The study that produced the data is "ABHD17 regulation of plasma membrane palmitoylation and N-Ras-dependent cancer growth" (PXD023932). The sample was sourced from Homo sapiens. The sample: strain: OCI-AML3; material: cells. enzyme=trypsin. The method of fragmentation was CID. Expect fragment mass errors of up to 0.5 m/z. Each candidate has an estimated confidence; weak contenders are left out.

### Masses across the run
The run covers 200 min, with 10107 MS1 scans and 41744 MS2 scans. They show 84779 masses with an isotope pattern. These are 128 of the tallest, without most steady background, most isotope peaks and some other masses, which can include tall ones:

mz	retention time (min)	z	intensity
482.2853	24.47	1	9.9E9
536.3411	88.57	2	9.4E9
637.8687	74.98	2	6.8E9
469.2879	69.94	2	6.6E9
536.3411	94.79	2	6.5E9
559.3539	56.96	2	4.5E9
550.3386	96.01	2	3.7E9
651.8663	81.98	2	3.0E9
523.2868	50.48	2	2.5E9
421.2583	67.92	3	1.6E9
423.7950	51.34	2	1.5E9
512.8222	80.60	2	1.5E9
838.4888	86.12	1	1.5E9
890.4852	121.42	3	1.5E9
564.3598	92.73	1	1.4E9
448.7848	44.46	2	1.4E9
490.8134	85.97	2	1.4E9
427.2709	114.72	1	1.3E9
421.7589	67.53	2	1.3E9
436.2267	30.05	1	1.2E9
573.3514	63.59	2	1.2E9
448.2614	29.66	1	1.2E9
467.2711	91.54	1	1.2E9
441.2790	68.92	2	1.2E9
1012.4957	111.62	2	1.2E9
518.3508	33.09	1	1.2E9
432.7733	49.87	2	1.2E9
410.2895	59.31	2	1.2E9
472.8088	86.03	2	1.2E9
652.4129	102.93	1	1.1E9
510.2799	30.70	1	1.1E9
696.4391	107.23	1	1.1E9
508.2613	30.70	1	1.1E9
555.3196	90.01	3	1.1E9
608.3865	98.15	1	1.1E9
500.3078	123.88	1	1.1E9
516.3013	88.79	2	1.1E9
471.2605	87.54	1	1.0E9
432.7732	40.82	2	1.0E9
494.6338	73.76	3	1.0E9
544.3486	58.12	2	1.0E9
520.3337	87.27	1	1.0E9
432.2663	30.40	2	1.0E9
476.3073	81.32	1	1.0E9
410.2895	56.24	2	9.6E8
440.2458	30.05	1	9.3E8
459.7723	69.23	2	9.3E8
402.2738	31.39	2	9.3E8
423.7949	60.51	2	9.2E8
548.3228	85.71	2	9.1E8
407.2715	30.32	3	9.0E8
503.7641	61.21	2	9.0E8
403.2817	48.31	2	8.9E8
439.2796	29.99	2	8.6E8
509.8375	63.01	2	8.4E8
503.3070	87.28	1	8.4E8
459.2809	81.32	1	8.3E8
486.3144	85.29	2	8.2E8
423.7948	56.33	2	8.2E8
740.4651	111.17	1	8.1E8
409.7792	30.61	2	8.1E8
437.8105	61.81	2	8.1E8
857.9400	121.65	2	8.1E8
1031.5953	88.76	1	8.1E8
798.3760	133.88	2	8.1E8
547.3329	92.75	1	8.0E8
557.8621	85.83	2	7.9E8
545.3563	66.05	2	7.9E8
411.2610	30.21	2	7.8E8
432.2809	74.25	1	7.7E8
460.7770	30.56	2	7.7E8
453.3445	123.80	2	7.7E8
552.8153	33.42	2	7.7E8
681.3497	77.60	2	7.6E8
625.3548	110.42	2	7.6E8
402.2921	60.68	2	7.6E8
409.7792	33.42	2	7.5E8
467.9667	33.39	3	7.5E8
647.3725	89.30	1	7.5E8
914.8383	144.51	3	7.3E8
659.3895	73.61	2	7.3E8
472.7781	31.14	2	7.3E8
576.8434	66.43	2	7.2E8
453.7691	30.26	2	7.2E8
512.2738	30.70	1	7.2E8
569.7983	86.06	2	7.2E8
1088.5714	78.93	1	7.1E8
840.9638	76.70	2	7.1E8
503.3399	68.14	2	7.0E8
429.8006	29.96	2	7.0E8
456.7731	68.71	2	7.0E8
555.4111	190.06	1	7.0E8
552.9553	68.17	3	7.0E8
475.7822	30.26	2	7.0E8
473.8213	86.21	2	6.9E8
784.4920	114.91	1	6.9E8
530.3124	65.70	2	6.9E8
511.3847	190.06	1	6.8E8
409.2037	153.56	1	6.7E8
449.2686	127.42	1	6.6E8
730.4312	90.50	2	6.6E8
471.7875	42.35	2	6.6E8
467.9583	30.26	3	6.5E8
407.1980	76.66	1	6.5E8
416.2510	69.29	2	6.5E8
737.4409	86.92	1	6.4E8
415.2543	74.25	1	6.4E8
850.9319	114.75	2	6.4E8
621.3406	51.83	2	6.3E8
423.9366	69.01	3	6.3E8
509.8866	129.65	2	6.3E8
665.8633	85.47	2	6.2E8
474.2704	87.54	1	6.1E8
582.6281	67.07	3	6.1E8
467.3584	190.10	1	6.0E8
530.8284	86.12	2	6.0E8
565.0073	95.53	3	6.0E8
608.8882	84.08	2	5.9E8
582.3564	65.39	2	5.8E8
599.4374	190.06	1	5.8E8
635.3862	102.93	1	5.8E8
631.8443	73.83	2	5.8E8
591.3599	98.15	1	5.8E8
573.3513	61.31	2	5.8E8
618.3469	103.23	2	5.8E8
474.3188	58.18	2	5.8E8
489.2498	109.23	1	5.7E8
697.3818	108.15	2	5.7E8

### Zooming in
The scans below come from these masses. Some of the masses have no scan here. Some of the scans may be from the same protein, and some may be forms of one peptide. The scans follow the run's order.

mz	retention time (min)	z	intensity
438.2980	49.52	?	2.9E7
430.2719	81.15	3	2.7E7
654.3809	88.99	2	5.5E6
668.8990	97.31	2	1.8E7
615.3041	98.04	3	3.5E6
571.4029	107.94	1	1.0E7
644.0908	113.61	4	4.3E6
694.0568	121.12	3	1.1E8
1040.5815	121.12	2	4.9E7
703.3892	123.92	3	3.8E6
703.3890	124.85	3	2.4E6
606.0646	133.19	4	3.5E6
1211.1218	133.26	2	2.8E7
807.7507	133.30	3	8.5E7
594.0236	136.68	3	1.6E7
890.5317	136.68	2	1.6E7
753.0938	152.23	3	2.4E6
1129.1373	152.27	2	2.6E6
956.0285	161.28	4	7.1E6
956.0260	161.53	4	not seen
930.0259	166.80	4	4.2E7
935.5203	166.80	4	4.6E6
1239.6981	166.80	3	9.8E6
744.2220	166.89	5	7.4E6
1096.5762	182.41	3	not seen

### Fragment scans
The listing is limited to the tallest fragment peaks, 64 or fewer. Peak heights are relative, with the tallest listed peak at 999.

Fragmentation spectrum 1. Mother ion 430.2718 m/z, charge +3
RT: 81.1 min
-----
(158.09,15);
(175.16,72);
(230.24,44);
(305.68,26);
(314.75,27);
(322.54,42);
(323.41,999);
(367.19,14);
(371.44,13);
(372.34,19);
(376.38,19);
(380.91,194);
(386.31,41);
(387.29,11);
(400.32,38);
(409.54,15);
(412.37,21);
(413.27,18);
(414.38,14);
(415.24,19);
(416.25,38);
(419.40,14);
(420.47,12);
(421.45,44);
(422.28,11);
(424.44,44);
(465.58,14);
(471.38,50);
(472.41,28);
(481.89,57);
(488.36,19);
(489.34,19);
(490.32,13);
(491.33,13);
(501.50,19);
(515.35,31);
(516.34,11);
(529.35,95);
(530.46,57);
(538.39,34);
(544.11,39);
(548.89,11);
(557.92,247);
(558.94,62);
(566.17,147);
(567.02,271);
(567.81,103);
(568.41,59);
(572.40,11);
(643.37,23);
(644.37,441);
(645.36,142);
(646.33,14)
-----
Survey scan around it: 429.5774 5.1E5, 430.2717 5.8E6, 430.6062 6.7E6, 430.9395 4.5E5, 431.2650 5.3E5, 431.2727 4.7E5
Sequence: [TMT6plex]-GLEDLK[TMT6plex]R
Confidence: more likely than not
Alternatives: none
Ion assignments:
- y1, 175.16
- y4^2, 380.91
- b2, 400.32
- b3, 529.35
- b4, 644.37
- b6^2, 557.92
- y2-NH3, 515.35
- y2-NH3+i, 516.34
- b4+i, 645.36

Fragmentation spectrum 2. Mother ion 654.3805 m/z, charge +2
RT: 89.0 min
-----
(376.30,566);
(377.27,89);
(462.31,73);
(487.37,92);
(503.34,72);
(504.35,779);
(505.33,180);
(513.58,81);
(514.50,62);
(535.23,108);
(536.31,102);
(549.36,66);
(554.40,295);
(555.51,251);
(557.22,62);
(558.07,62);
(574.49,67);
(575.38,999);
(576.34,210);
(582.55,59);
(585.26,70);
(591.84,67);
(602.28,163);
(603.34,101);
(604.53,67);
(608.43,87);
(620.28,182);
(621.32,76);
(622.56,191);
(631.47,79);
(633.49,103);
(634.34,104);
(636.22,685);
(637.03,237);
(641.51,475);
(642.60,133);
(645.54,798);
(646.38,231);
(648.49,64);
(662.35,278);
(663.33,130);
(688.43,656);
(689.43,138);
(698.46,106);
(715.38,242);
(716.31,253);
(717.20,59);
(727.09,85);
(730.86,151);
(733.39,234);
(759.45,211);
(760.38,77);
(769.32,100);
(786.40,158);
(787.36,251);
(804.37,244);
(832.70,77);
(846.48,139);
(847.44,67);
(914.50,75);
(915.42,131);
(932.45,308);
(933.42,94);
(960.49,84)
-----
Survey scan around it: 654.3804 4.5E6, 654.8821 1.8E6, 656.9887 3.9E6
Sequence: VTFNSALAQK[TMT6plex]
Confidence: almost certain
Alternatives: none
Protein: Integral membrane protein 2B (ITM2B, Q9Y287)
Ion assignments:
- y1, 376.30
- y2, 504.35
- y3, 575.38
- y4, 688.43
- y5, 759.45
- y6, 846.48
- y7, 960.49
- y8^2, 554.40
- b4, 462.31
- b5, 549.36
- b6, 620.28
- b7, 733.39
- b8, 804.37
- b9, 932.45
- b6-H2O, 602.28
- b7-H2O, 715.38
- b7-NH3, 716.31
- b8-H2O, 786.40
- b8-NH3, 787.36
- b9-H2O, 914.50
- b9-NH3, 915.42
- p-H2O^2, 645.54
- y1+i, 377.27
- y2+i, 505.33
- y3+i, 576.34
- b6+i, 621.32
- y4+i, 689.43
- b7-NH3+i, 717.20
- y5+i, 760.38
- y6+i, 847.44
- b9+i, 933.42

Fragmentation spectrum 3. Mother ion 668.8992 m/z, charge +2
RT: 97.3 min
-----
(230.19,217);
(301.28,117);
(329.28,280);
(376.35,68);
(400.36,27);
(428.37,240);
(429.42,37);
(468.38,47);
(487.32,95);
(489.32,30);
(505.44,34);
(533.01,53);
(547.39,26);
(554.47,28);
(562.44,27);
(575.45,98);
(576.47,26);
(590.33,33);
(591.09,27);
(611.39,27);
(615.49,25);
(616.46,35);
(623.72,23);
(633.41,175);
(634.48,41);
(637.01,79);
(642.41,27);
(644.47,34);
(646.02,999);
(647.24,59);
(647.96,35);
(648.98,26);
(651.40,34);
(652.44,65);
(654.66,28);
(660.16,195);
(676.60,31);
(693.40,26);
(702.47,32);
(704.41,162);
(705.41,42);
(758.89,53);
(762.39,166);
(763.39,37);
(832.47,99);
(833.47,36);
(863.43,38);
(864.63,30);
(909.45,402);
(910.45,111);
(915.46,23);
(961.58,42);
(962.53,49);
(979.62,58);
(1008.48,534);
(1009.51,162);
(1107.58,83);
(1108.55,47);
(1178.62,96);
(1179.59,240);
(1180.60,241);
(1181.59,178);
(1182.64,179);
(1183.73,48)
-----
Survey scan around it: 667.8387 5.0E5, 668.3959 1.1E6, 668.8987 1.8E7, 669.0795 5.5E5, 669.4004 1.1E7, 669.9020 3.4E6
Sequence: [TMT6plex]-VVFEQT[Formyl]K[TMT6plex]
Confidence: highly likely
Alternatives: none
Protein: Triosephosphate isomerase (TPI1, P60174)
Ion assignments:
- y1, 376.35
- y2, 505.44
- y3, 633.41
- y4, 762.39
- y5, 909.45
- y6, 1008.48
- b1, 329.28
- b2, 428.37
- b3, 575.45
- b4, 704.41
- b5, 832.47
- b6, 961.58
- y2-H2O, 487.32
- y3-NH3, 616.46
- a1, 301.28
- a2, 400.36
- a3, 547.39
- p-H2O^2, 660.16
- b2+i, 429.42
- b3+i, 576.47
- y3+i, 634.48
- b4+i, 705.41
- y4+i, 763.39
- b5+i, 833.47
- y5+i, 910.45
- y6+i, 1009.51

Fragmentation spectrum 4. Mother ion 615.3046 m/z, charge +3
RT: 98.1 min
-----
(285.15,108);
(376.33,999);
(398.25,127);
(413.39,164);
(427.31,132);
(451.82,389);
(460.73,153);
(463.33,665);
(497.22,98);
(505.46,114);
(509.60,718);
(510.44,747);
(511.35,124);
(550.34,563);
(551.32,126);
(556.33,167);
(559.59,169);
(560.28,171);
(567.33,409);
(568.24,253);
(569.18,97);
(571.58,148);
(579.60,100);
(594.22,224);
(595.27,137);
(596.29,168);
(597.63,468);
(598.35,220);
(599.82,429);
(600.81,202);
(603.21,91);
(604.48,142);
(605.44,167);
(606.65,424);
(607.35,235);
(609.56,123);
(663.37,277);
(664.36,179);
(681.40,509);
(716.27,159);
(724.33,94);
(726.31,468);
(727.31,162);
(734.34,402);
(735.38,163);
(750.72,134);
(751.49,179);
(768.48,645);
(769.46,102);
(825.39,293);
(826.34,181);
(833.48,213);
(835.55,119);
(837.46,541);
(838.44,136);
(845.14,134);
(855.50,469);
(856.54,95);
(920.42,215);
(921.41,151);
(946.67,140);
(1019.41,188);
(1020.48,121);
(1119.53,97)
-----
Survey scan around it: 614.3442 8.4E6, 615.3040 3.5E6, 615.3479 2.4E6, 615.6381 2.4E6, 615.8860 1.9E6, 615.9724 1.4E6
Sequence: [TMT6plex]-DC[Carbamidomethyl]GATWVVLGHS[Formyl]ER
Confidence: more likely than not
Alternatives: none
Protein: Triosephosphate isomerase (TPI1, P60174), if the peptide is right
Ion assignments:
- y4, 556.33
- y6, 726.31
- y7, 825.39
- y7^2, 413.39
- y10^2, 606.65
- y13^2, 750.72
- b5, 734.34
- b6, 920.42
- b7, 1019.41
- b7^2, 510.44
- b13^2, 835.55
- b5-H2O, 716.27
- p-H2O^3, 609.56
- y6+i, 727.31
- b5+i, 735.38
- y7+i, 826.34
- b6+i, 921.41
- b7+i, 1020.48

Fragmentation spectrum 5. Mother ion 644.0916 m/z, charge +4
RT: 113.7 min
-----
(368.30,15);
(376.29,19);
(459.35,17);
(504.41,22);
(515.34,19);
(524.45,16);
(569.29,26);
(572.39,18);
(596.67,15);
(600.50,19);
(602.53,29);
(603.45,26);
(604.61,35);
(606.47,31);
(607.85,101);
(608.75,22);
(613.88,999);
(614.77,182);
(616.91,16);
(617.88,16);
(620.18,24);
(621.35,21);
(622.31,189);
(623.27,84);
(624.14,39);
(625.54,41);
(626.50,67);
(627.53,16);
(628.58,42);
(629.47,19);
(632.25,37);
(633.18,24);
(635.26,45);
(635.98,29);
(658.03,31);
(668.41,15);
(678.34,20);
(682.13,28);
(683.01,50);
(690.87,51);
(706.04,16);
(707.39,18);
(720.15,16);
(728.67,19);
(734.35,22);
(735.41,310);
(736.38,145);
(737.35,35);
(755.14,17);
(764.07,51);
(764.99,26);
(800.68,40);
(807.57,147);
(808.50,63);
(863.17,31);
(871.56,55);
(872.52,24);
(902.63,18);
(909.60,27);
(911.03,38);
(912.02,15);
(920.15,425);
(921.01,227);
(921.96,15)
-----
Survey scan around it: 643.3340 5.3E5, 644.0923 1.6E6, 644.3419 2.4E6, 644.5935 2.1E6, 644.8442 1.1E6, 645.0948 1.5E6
Sequence: [TMT6plex]-AGTYLPQSYLIHEHMVITDR
Confidence: almost certain
Alternatives: none
Protein: Integral membrane protein 2B (ITM2B, Q9Y287)
Ion assignments:
- y4, 504.41
- y6, 734.35
- y12^2, 764.07
- y13^2, 807.57
- y15^2, 920.15
- y15^3, 613.88
- b4, 622.31
- b5, 735.41
- y15-H2O^3, 607.85
- b4+i, 623.27
- b5+i, 736.38

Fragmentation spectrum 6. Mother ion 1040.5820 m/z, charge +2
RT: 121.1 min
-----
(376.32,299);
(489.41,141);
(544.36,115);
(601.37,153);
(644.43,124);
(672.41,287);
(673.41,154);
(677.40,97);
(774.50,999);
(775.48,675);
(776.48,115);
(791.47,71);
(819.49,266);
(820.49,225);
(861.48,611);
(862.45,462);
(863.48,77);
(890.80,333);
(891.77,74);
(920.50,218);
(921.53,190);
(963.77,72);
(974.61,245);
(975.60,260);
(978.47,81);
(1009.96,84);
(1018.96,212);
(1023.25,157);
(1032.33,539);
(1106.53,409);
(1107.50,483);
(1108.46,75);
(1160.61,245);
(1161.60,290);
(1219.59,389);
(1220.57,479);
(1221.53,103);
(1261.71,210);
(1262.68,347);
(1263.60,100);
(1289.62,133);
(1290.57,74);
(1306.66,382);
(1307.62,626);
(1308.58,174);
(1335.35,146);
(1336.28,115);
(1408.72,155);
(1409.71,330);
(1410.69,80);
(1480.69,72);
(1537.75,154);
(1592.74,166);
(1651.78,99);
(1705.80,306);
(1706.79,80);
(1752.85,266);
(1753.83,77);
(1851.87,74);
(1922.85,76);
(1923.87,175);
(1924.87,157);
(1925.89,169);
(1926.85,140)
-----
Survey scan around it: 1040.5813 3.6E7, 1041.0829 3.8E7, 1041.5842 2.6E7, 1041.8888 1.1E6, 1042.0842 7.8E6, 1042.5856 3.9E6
Sequence: [TMT6plex]-VTNGAFTGEISPGMIK[TMT6plex]
Confidence: almost certain
Alternatives: none
Protein: Triosephosphate isomerase (TPI1, P60174)
Ion assignments:
- y1, 376.32
- y2, 489.41
- y4, 677.40
- y5, 774.50
- y6, 861.48
- y7, 974.61
- y9, 1160.61
- y10, 1261.71
- y11, 1408.72
- b3, 544.36
- b4, 601.37
- b5, 672.41
- b6, 819.49
- b7, 920.50
- b9, 1106.53
- b10, 1219.59
- b11, 1306.66
- b11-NH3, 1289.62
- a5, 644.43
- a6, 791.47
- b5+i, 673.41
- b11-NH3+i, 1290.57

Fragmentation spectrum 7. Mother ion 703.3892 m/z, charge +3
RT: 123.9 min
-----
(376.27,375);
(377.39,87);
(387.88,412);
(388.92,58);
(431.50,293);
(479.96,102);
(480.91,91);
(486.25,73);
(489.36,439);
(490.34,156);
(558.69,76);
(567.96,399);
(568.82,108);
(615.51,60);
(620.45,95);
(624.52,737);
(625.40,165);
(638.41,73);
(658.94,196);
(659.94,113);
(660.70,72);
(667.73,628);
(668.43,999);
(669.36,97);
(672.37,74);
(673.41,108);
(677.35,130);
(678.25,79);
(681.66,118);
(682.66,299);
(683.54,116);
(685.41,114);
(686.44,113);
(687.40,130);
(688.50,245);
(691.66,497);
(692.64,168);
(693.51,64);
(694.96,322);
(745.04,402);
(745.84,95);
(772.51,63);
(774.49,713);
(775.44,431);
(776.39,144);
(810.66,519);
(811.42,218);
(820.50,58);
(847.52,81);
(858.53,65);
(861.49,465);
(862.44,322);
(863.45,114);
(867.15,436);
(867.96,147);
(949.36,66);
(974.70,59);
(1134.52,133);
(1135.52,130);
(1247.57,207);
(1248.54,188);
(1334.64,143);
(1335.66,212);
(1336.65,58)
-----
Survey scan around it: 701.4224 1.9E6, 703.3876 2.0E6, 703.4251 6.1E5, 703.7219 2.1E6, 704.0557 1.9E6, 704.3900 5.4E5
Sequence: [TMT6plex]-VTNGAFT[Formyl]GEISPGMIK[TMT6plex]
Confidence: about even
Alternatives: [TMT6plex]-VT[Formyl]NGAFTGEISPGMIK[TMT6plex] - about even
Protein: Triosephosphate isomerase (TPI1, P60174), if the peptide is right
Ion assignments, assuming the first:
- y1, 376.27
- y2, 489.36
- y3, 620.45
- y4, 677.35
- y5, 774.49
- y5^2, 387.88
- y6, 861.49
- y6^2, 431.50
- y7, 974.70
- b5, 672.37
- b9, 1134.52
- b9^2, 567.96
- b10, 1247.57
- b10^2, 624.52
- b11, 1334.64
- b11^2, 667.73
- b13^2, 745.04
- b14^2, 810.66
- b15^2, 867.15
- b9-H2O^2, 558.69
- b10-H2O^2, 615.51
- b11-H2O^2, 658.94
- y1+i, 377.39
- y2+i, 490.34
- y5+i, 775.44
- y6+i, 862.44
- b10+i, 1248.54

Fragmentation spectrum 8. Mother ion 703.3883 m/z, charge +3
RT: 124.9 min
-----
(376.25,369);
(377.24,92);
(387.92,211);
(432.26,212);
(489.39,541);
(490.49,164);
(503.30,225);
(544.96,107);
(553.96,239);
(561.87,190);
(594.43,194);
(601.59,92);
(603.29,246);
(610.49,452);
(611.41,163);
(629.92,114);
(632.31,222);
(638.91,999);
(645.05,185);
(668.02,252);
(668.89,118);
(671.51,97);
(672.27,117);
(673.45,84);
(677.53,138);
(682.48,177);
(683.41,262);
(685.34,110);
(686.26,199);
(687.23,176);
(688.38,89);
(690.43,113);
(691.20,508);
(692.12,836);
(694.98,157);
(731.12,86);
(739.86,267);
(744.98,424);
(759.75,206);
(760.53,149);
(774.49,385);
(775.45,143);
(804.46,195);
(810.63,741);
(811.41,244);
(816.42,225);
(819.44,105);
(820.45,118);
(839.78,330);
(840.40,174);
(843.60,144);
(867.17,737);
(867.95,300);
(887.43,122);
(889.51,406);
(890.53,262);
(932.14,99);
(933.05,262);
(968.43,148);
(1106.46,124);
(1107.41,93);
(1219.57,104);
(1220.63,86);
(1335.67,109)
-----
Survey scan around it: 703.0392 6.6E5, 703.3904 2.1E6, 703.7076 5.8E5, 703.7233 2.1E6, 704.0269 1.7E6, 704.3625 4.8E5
Against scan 6, the neutral mass is about 27.99 Da heavier. Shared peaks include that scan's b5, b6, b9, b10, y1, y2, y4 and y5. Moved by the same mass: that scan's y6 to 889.51.
Sequence: [TMT6plex]-VTNGAFTGEIS[Formyl]PGMIK[TMT6plex]
Confidence: highly likely
Alternatives: none
Protein: Triosephosphate isomerase (TPI1, P60174)
Ion assignments:
- y1, 376.25
- y2, 489.39
- y4, 677.53
- y5, 774.49
- y5^2, 387.92
- y6, 889.51
- y14^2, 839.78
- b5, 672.27
- b6, 819.44
- b9, 1106.46
- b9^2, 553.96
- b10, 1219.57
- b10^2, 610.49
- b11^2, 668.02
- b13^2, 744.98
- b14^2, 810.63
- b15^2, 867.17
- y3-NH3, 603.29
- b9-H2O^2, 544.96
- y1+i, 377.24
- y2+i, 490.49
- y5+i, 775.45
- b9+i, 1107.41
- b10+i, 1220.63

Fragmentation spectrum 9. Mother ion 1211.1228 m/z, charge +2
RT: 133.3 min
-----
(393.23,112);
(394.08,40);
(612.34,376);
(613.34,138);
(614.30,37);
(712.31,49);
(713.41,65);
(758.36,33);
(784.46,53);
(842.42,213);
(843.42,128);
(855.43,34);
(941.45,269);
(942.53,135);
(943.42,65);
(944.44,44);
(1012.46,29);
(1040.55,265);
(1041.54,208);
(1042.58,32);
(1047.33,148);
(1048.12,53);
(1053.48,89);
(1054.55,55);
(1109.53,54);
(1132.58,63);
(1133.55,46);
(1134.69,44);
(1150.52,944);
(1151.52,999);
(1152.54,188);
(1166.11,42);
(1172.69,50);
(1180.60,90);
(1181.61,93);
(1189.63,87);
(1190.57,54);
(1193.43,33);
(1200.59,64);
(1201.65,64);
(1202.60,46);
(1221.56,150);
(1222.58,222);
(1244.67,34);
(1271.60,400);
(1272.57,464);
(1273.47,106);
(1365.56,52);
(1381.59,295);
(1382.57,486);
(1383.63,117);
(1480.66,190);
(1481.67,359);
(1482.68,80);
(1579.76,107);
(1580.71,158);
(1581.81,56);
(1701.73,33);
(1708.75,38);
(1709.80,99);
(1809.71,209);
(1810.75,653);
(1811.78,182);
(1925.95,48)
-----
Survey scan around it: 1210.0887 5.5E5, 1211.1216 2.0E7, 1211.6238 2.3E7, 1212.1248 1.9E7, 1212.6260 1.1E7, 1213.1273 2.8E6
Sequence: [TMT6plex]-VPADTEVVC[Carbamidomethyl]APPTAYIDFAR
Confidence: almost certain
Alternatives: none
Protein: Triosephosphate isomerase (TPI1, P60174)
Ion assignments:
- y3, 393.23
- y6, 784.46
- y7, 855.43
- y9, 1053.48
- y10, 1150.52
- y11, 1221.56
- y12, 1381.59
- y13, 1480.66
- y14, 1579.76
- y15, 1708.75
- y16, 1809.71
- y19^2, 1047.33
- b4, 612.34
- b5, 713.41
- b6, 842.42
- b7, 941.45
- b8, 1040.55
- b9, 1200.59
- b10, 1271.60
- y10-H2O, 1132.58
- a8, 1012.46
- a9, 1172.69
- y3+i, 394.08
- b4+i, 613.34
- b6+i, 843.42
- b7+i, 942.53
- b8+i, 1041.54
- y9+i, 1054.55

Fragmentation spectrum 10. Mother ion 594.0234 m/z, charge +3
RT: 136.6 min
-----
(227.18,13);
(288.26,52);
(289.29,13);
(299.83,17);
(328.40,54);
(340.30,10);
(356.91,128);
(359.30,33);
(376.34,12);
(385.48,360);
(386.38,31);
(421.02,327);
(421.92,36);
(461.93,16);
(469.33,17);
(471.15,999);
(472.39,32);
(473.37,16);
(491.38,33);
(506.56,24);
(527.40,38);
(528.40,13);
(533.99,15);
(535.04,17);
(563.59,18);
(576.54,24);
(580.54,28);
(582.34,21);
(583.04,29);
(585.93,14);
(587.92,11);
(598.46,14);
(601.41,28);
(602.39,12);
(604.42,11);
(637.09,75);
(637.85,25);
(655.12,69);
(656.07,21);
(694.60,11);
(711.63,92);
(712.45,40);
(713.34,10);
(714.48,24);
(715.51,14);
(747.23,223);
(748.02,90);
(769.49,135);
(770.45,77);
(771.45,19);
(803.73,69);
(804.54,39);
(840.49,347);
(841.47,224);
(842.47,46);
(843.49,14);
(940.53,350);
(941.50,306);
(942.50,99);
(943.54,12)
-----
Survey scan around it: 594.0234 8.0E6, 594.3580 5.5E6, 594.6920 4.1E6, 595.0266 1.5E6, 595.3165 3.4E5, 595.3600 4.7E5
Sequence: [TMT6plex]-ALIAGGGAPEIELALR
Confidence: almost certain
Alternatives: none
Protein: T-complex protein 1 subunit delta (CCT4, P50991)
Ion assignments:
- y2, 288.26
- y3, 359.30
- y5, 601.41
- y6, 714.48
- y8, 940.53
- y8^2, 471.15
- y9^2, 506.56
- b3, 527.40
- b6^2, 356.91
- b7, 769.49
- b7^2, 385.48
- b8, 840.49
- b8^2, 421.02
- b13^2, 711.63
- b14^2, 747.23
- b3+i, 528.40
- y5+i, 602.39
- y6+i, 715.51
- b7+i, 770.45
- b8+i, 841.47

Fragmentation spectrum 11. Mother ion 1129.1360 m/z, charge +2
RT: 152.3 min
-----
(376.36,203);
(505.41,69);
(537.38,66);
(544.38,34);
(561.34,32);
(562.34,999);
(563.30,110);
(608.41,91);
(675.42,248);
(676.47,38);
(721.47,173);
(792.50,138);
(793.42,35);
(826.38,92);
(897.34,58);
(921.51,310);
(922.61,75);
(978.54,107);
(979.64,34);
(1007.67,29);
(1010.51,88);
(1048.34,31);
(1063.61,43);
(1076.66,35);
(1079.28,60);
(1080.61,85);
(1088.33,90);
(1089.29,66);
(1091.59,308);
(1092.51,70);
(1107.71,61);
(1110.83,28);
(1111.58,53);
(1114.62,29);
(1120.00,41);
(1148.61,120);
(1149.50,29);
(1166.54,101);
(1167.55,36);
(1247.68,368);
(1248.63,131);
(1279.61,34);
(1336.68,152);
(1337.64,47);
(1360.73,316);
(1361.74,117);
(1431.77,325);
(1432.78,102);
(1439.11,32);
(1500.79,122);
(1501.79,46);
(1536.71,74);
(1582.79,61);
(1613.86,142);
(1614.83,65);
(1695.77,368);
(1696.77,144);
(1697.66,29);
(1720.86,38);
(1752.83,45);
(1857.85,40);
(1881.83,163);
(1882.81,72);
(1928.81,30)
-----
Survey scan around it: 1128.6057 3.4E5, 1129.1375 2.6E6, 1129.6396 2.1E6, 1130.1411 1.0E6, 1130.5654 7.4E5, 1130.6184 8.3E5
Sequence: [TMT6plex]-VAHALAEGLGVIAC[Trioxidation]IGEK[TMT6plex]
Confidence: highly likely
Alternatives: none
Protein: Triosephosphate isomerase (TPI1, P60174)
Ion assignments:
- y1, 376.36
- y2, 505.41
- y3, 562.34
- y4, 675.42
- y5, 826.38
- y6, 897.34
- y7, 1010.51
- y9, 1166.54
- y10, 1279.61
- y11, 1336.68
- y13, 1536.71
- y15, 1720.86
- y16, 1857.85
- b3, 537.38
- b4, 608.41
- b5, 721.47
- b6, 792.50
- b7, 921.51
- b8, 978.54
- b9, 1091.59
- b10, 1148.61
- b11, 1247.68
- b12, 1360.73
- b13, 1431.77
- b14, 1582.79
- b15, 1695.77
- b16, 1752.83
- b17, 1881.83
- y3-H2O, 544.38
- a9, 1063.61
- p-H2O^2, 1120.00
- y3+i, 563.30
- y4+i, 676.47
- b6+i, 793.42
- b7+i, 922.61
- b8+i, 979.64
- y9+i, 1167.55
- b11+i, 1248.63
- y11+i, 1337.64
- b12+i, 1361.74
- b13+i, 1432.78
- b15+i, 1696.77
- b17+i, 1882.81

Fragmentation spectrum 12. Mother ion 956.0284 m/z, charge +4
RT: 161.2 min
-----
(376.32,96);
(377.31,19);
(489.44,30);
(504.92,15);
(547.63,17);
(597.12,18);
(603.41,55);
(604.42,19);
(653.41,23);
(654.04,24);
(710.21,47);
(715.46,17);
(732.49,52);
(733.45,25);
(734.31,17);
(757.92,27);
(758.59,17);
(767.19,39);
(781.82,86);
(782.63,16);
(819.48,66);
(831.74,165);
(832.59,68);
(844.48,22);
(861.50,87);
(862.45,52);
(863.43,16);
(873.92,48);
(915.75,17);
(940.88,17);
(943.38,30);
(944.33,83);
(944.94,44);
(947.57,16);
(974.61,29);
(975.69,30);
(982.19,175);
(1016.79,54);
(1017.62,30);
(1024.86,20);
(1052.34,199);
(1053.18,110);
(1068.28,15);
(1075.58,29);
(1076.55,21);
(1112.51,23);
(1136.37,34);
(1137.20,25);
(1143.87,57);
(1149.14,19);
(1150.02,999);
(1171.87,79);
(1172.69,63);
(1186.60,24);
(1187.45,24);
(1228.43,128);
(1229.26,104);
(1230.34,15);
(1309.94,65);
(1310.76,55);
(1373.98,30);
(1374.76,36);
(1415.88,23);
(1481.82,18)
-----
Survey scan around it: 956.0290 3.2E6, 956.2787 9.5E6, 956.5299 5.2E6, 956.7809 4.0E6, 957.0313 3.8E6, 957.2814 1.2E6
Sequence: [TMT6plex]-YIK[TMT6plex]DDVILNEPSADAPAALYQTIEENIK[TMT6plex]
Confidence: almost certain
Alternatives: none
Protein: Integral membrane protein 2B (ITM2B, Q9Y287)
Ion assignments:
- y1, 376.32
- y2, 489.44
- y3, 603.41
- y4, 732.49
- y5, 861.50
- y6, 974.61
- b7^2, 653.41
- b8^2, 710.21
- b10^2, 831.74
- b14^2, 1016.79
- b15^2, 1052.34
- b18^2, 1171.87
- b19^2, 1228.43
- b20^2, 1309.94
- b21^2, 1373.98
- y5-NH3, 844.48
- y8-NH3, 1186.60
- y15-H2O^2 or y15-NH3^2, 944.33
- y1+i, 377.31
- y3+i, 604.42
- y4+i, 733.45
- y5+i, 862.45

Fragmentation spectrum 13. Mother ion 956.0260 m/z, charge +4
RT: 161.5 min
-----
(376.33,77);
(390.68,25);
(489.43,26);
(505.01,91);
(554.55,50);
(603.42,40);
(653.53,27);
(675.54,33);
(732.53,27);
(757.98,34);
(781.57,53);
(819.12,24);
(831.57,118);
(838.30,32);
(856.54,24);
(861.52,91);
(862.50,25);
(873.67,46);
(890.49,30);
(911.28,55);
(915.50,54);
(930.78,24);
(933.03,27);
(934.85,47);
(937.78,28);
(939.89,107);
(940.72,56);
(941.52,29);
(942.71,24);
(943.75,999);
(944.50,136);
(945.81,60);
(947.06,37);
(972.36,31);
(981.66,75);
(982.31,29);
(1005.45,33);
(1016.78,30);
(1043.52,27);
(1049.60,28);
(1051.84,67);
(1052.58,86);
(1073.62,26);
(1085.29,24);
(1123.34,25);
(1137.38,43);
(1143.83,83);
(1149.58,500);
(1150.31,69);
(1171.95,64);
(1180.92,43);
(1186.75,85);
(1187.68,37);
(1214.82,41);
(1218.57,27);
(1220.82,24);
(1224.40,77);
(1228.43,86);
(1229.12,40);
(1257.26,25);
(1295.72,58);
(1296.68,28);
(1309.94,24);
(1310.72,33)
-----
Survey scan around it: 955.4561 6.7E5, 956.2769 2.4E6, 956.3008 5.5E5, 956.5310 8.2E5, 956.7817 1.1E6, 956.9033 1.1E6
Same precursor as scan 12 and at about the same time. Shared peaks include scan 12's b14^2, b19^2, b20^2, y1, y2, y3, y4 and y5.
Sequence: [TMT6plex]-YIK[TMT6plex]DDVILNEPSADAPAALYQTIEENIK[TMT6plex]
Confidence: highly likely
Alternatives: none
Protein: Integral membrane protein 2B (ITM2B, Q9Y287)
Ion assignments:
- y1, 376.33
- y2, 489.43
- y3, 603.42
- y4, 732.53
- y5, 861.52
- y27^3, 1143.83
- b10^2, 831.57
- b14^2, 1016.78
- b19^2, 1228.43
- b20^2, 1309.94
- b27^3, 1149.58
- y8-NH3, 1186.75
- y5+i, 862.50
- y8-NH3+i, 1187.68

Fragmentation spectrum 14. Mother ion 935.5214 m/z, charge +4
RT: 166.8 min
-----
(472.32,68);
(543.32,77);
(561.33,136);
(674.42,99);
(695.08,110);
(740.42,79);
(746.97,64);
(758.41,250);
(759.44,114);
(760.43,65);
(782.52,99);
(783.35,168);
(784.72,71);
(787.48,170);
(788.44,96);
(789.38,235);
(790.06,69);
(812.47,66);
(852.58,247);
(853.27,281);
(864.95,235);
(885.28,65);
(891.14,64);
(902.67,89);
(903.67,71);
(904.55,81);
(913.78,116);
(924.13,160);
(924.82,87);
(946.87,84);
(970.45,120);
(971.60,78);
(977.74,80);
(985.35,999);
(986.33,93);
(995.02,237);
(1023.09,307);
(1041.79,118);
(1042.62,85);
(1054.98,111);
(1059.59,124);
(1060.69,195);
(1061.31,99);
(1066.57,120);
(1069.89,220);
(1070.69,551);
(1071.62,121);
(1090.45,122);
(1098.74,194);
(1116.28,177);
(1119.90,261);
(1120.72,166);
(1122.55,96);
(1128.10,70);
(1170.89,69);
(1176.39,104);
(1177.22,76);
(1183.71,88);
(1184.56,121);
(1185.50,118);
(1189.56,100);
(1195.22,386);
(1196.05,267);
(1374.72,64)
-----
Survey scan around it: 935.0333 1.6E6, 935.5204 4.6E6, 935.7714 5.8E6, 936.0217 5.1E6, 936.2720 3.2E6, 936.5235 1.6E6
Sequence: [TMT6plex]-ELASQPDVDGFLVGGASLK[TMT6plex]PEFVDIINAK[TMT6plex], carrying a sodium ion in place of a proton (+21.982 Da) at an undetermined site
Confidence: highly likely
Alternatives: none
Protein: Triosephosphate isomerase (TPI1, P60174)
Ion assignments:
- y3, 561.33
- y4, 674.42
- y5, 787.48
- y13^2, 977.74
- y15^2, 1041.79
- y17^2, 1119.90
- y17^3, 746.97
- y18^2, 1176.39
- y18^3, 784.72
- y21^3, 891.14
- y22^3, 924.13
- b2, 472.32
- b5, 758.41
- b7, 970.45
- b9, 1184.56
- b5-H2O, 740.42
- b5+i, 759.44
- y5+i, 788.44
- b7+i, 971.60

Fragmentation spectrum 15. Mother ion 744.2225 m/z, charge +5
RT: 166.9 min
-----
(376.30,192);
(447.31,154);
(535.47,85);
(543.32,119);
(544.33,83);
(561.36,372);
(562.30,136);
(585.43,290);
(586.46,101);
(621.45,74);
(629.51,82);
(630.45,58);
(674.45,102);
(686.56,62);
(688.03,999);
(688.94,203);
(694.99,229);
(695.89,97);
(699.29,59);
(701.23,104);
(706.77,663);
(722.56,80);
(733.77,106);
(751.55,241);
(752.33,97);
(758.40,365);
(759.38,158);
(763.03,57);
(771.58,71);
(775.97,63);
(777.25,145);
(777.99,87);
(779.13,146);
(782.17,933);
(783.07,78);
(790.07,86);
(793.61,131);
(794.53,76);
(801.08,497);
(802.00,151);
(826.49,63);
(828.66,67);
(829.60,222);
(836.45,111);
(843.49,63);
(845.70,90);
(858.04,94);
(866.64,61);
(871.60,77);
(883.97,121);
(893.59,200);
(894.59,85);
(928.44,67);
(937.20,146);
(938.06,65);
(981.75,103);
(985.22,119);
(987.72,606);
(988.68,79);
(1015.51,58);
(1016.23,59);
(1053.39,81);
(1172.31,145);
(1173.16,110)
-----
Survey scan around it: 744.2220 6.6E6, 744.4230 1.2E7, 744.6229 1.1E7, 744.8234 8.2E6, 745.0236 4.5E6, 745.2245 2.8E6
Against scan 14, this peptide measures about 21.98 Da lighter. The peaks in common include that scan's b5, y3 and y4.
Sequence: [TMT6plex]-ELASQPDVDGFLVGGASLK[TMT6plex]PEFVDIINAK[TMT6plex]
Confidence: highly likely
Alternatives: none
Protein: Triosephosphate isomerase (TPI1, P60174)
Ion assignments:
- y1, 376.30
- y2, 447.31
- y3, 561.36
- y4, 674.45
- y11^2, 866.64
- y16^3, 706.77
- y24^3, 987.72
- b3, 543.32
- b5, 758.40
- b13^2, 801.08
- b14^2, 829.60
- b15^2, 858.04
- b16^2, 893.59
- b17^2, 937.20
- b19^2, 1172.31
- y3+i, 562.30
- b5+i, 759.38

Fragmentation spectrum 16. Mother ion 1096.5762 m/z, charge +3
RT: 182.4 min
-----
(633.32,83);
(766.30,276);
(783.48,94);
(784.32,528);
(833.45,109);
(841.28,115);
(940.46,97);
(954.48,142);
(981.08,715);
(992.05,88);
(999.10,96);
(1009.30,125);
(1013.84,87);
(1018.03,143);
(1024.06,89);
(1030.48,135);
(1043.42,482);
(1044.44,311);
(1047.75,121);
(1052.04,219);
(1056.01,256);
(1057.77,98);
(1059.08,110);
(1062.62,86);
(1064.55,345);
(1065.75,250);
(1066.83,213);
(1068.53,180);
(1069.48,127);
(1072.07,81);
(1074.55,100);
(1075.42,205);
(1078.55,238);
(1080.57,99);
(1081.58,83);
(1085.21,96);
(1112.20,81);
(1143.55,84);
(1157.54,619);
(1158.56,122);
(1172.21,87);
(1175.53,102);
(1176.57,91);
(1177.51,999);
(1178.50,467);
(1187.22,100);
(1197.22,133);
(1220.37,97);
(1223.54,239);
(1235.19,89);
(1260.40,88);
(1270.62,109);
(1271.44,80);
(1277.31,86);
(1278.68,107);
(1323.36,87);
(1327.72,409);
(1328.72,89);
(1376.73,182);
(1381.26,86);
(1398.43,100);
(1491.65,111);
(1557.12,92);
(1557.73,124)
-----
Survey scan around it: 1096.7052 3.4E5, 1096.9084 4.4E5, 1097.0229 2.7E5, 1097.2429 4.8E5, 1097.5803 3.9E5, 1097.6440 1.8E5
Sequence: [TMT6plex]-AFADAMEVIPSTLAENAGLNPISTVT[Formyl]ELR
Confidence: less likely
Alternatives: [TMT6plex]-AFADAMEVIPSTLAENAGLNPIST[Formyl]VTELR - less likely; [TMT6plex]-AFADAMEVIPSTLAENAGLNPIS[Formyl]TVTELR - less likely
Protein: T-complex protein 1 subunit delta (CCT4, P50991), if the peptide is right
Ion assignments, assuming the first:
- y7, 833.45
- y9, 1043.42
- y10, 1157.54
- y11, 1270.62
- y20^2, 1056.01
- b8, 1064.55
- b9, 1177.51
- b17^2, 981.08
- y12 or y25^2, 1327.72
- b13-H2O or b28^2, 1557.73
- y9+i, 1044.44
- b8+i, 1065.75
- y10+i, 1158.56
- b9+i, 1178.50
- y11+i, 1271.44

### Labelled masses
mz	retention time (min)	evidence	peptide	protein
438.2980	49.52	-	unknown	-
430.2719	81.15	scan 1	[TMT6plex]-GLEDLK[TMT6plex]R (uncertain)	-
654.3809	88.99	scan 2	VTFNSALAQK[TMT6plex]	ITM2B
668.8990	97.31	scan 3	[TMT6plex]-VVFEQT[Formyl]K[TMT6plex]	TPI1
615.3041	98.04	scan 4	[TMT6plex]-DC[Carbamidomethyl]GATWVVLGHS[Formyl]ER (uncertain)	TPI1, if the peptide is right
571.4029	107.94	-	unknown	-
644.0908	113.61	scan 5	[TMT6plex]-AGTYLPQSYLIHEHMVITDR	ITM2B
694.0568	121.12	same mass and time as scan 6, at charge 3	[TMT6plex]-VTNGAFTGEISPGMIK[TMT6plex]	TPI1
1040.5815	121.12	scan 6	[TMT6plex]-VTNGAFTGEISPGMIK[TMT6plex]	TPI1
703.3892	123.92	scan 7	[TMT6plex]-VTNGAFT[Formyl]GEISPGMIK[TMT6plex] (only a guess)	TPI1, if the peptide is right
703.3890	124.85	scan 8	[TMT6plex]-VTNGAFTGEIS[Formyl]PGMIK[TMT6plex]	TPI1
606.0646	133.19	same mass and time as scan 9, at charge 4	[TMT6plex]-VPADTEVVC[Carbamidomethyl]APPTAYIDFAR	TPI1
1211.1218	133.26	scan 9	[TMT6plex]-VPADTEVVC[Carbamidomethyl]APPTAYIDFAR	TPI1
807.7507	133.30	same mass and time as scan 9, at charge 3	[TMT6plex]-VPADTEVVC[Carbamidomethyl]APPTAYIDFAR	TPI1
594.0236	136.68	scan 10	[TMT6plex]-ALIAGGGAPEIELALR	CCT4
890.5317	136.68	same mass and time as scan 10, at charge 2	[TMT6plex]-ALIAGGGAPEIELALR	CCT4
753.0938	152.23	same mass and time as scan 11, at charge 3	[TMT6plex]-VAHALAEGLGVIAC[Trioxidation]IGEK[TMT6plex]	TPI1
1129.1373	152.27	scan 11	[TMT6plex]-VAHALAEGLGVIAC[Trioxidation]IGEK[TMT6plex]	TPI1
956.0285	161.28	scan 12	[TMT6plex]-YIK[TMT6plex]DDVILNEPSADAPAALYQTIEENIK[TMT6plex]	ITM2B
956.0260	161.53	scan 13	[TMT6plex]-YIK[TMT6plex]DDVILNEPSADAPAALYQTIEENIK[TMT6plex]	ITM2B
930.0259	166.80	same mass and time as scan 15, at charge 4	[TMT6plex]-ELASQPDVDGFLVGGASLK[TMT6plex]PEFVDIINAK[TMT6plex]	TPI1
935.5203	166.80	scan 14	[TMT6plex]-ELASQPDVDGFLVGGASLK[TMT6plex]PEFVDIINAK[TMT6plex], carrying a sodium ion in place of a proton (+21.982 Da) at an undetermined site	TPI1
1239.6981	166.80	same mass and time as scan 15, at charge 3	[TMT6plex]-ELASQPDVDGFLVGGASLK[TMT6plex]PEFVDIINAK[TMT6plex]	TPI1
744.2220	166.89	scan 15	[TMT6plex]-ELASQPDVDGFLVGGASLK[TMT6plex]PEFVDIINAK[TMT6plex]	TPI1
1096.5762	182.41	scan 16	[TMT6plex]-AFADAMEVIPSTLAENAGLNPISTVT[Formyl]ELR (only a guess)	CCT4, if the peptide is right

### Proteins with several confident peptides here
- Scans 2, 5, 12 and 13: 3 peptides of Integral membrane protein 2B (ITM2B, Q9Y287). These scans cover residues 4-13, 93-120 and 189-208 of its 266 residues.
- Scans 3, 6, 8, 9, 11, 14 and 15: 5 peptides of Triosephosphate isomerase (TPI1, P60174). These scans cover residues 34-53, 70-85, 114-131, 143-149 and 220-248 of its 249 residues. Scans 4 and 7 may belong here too.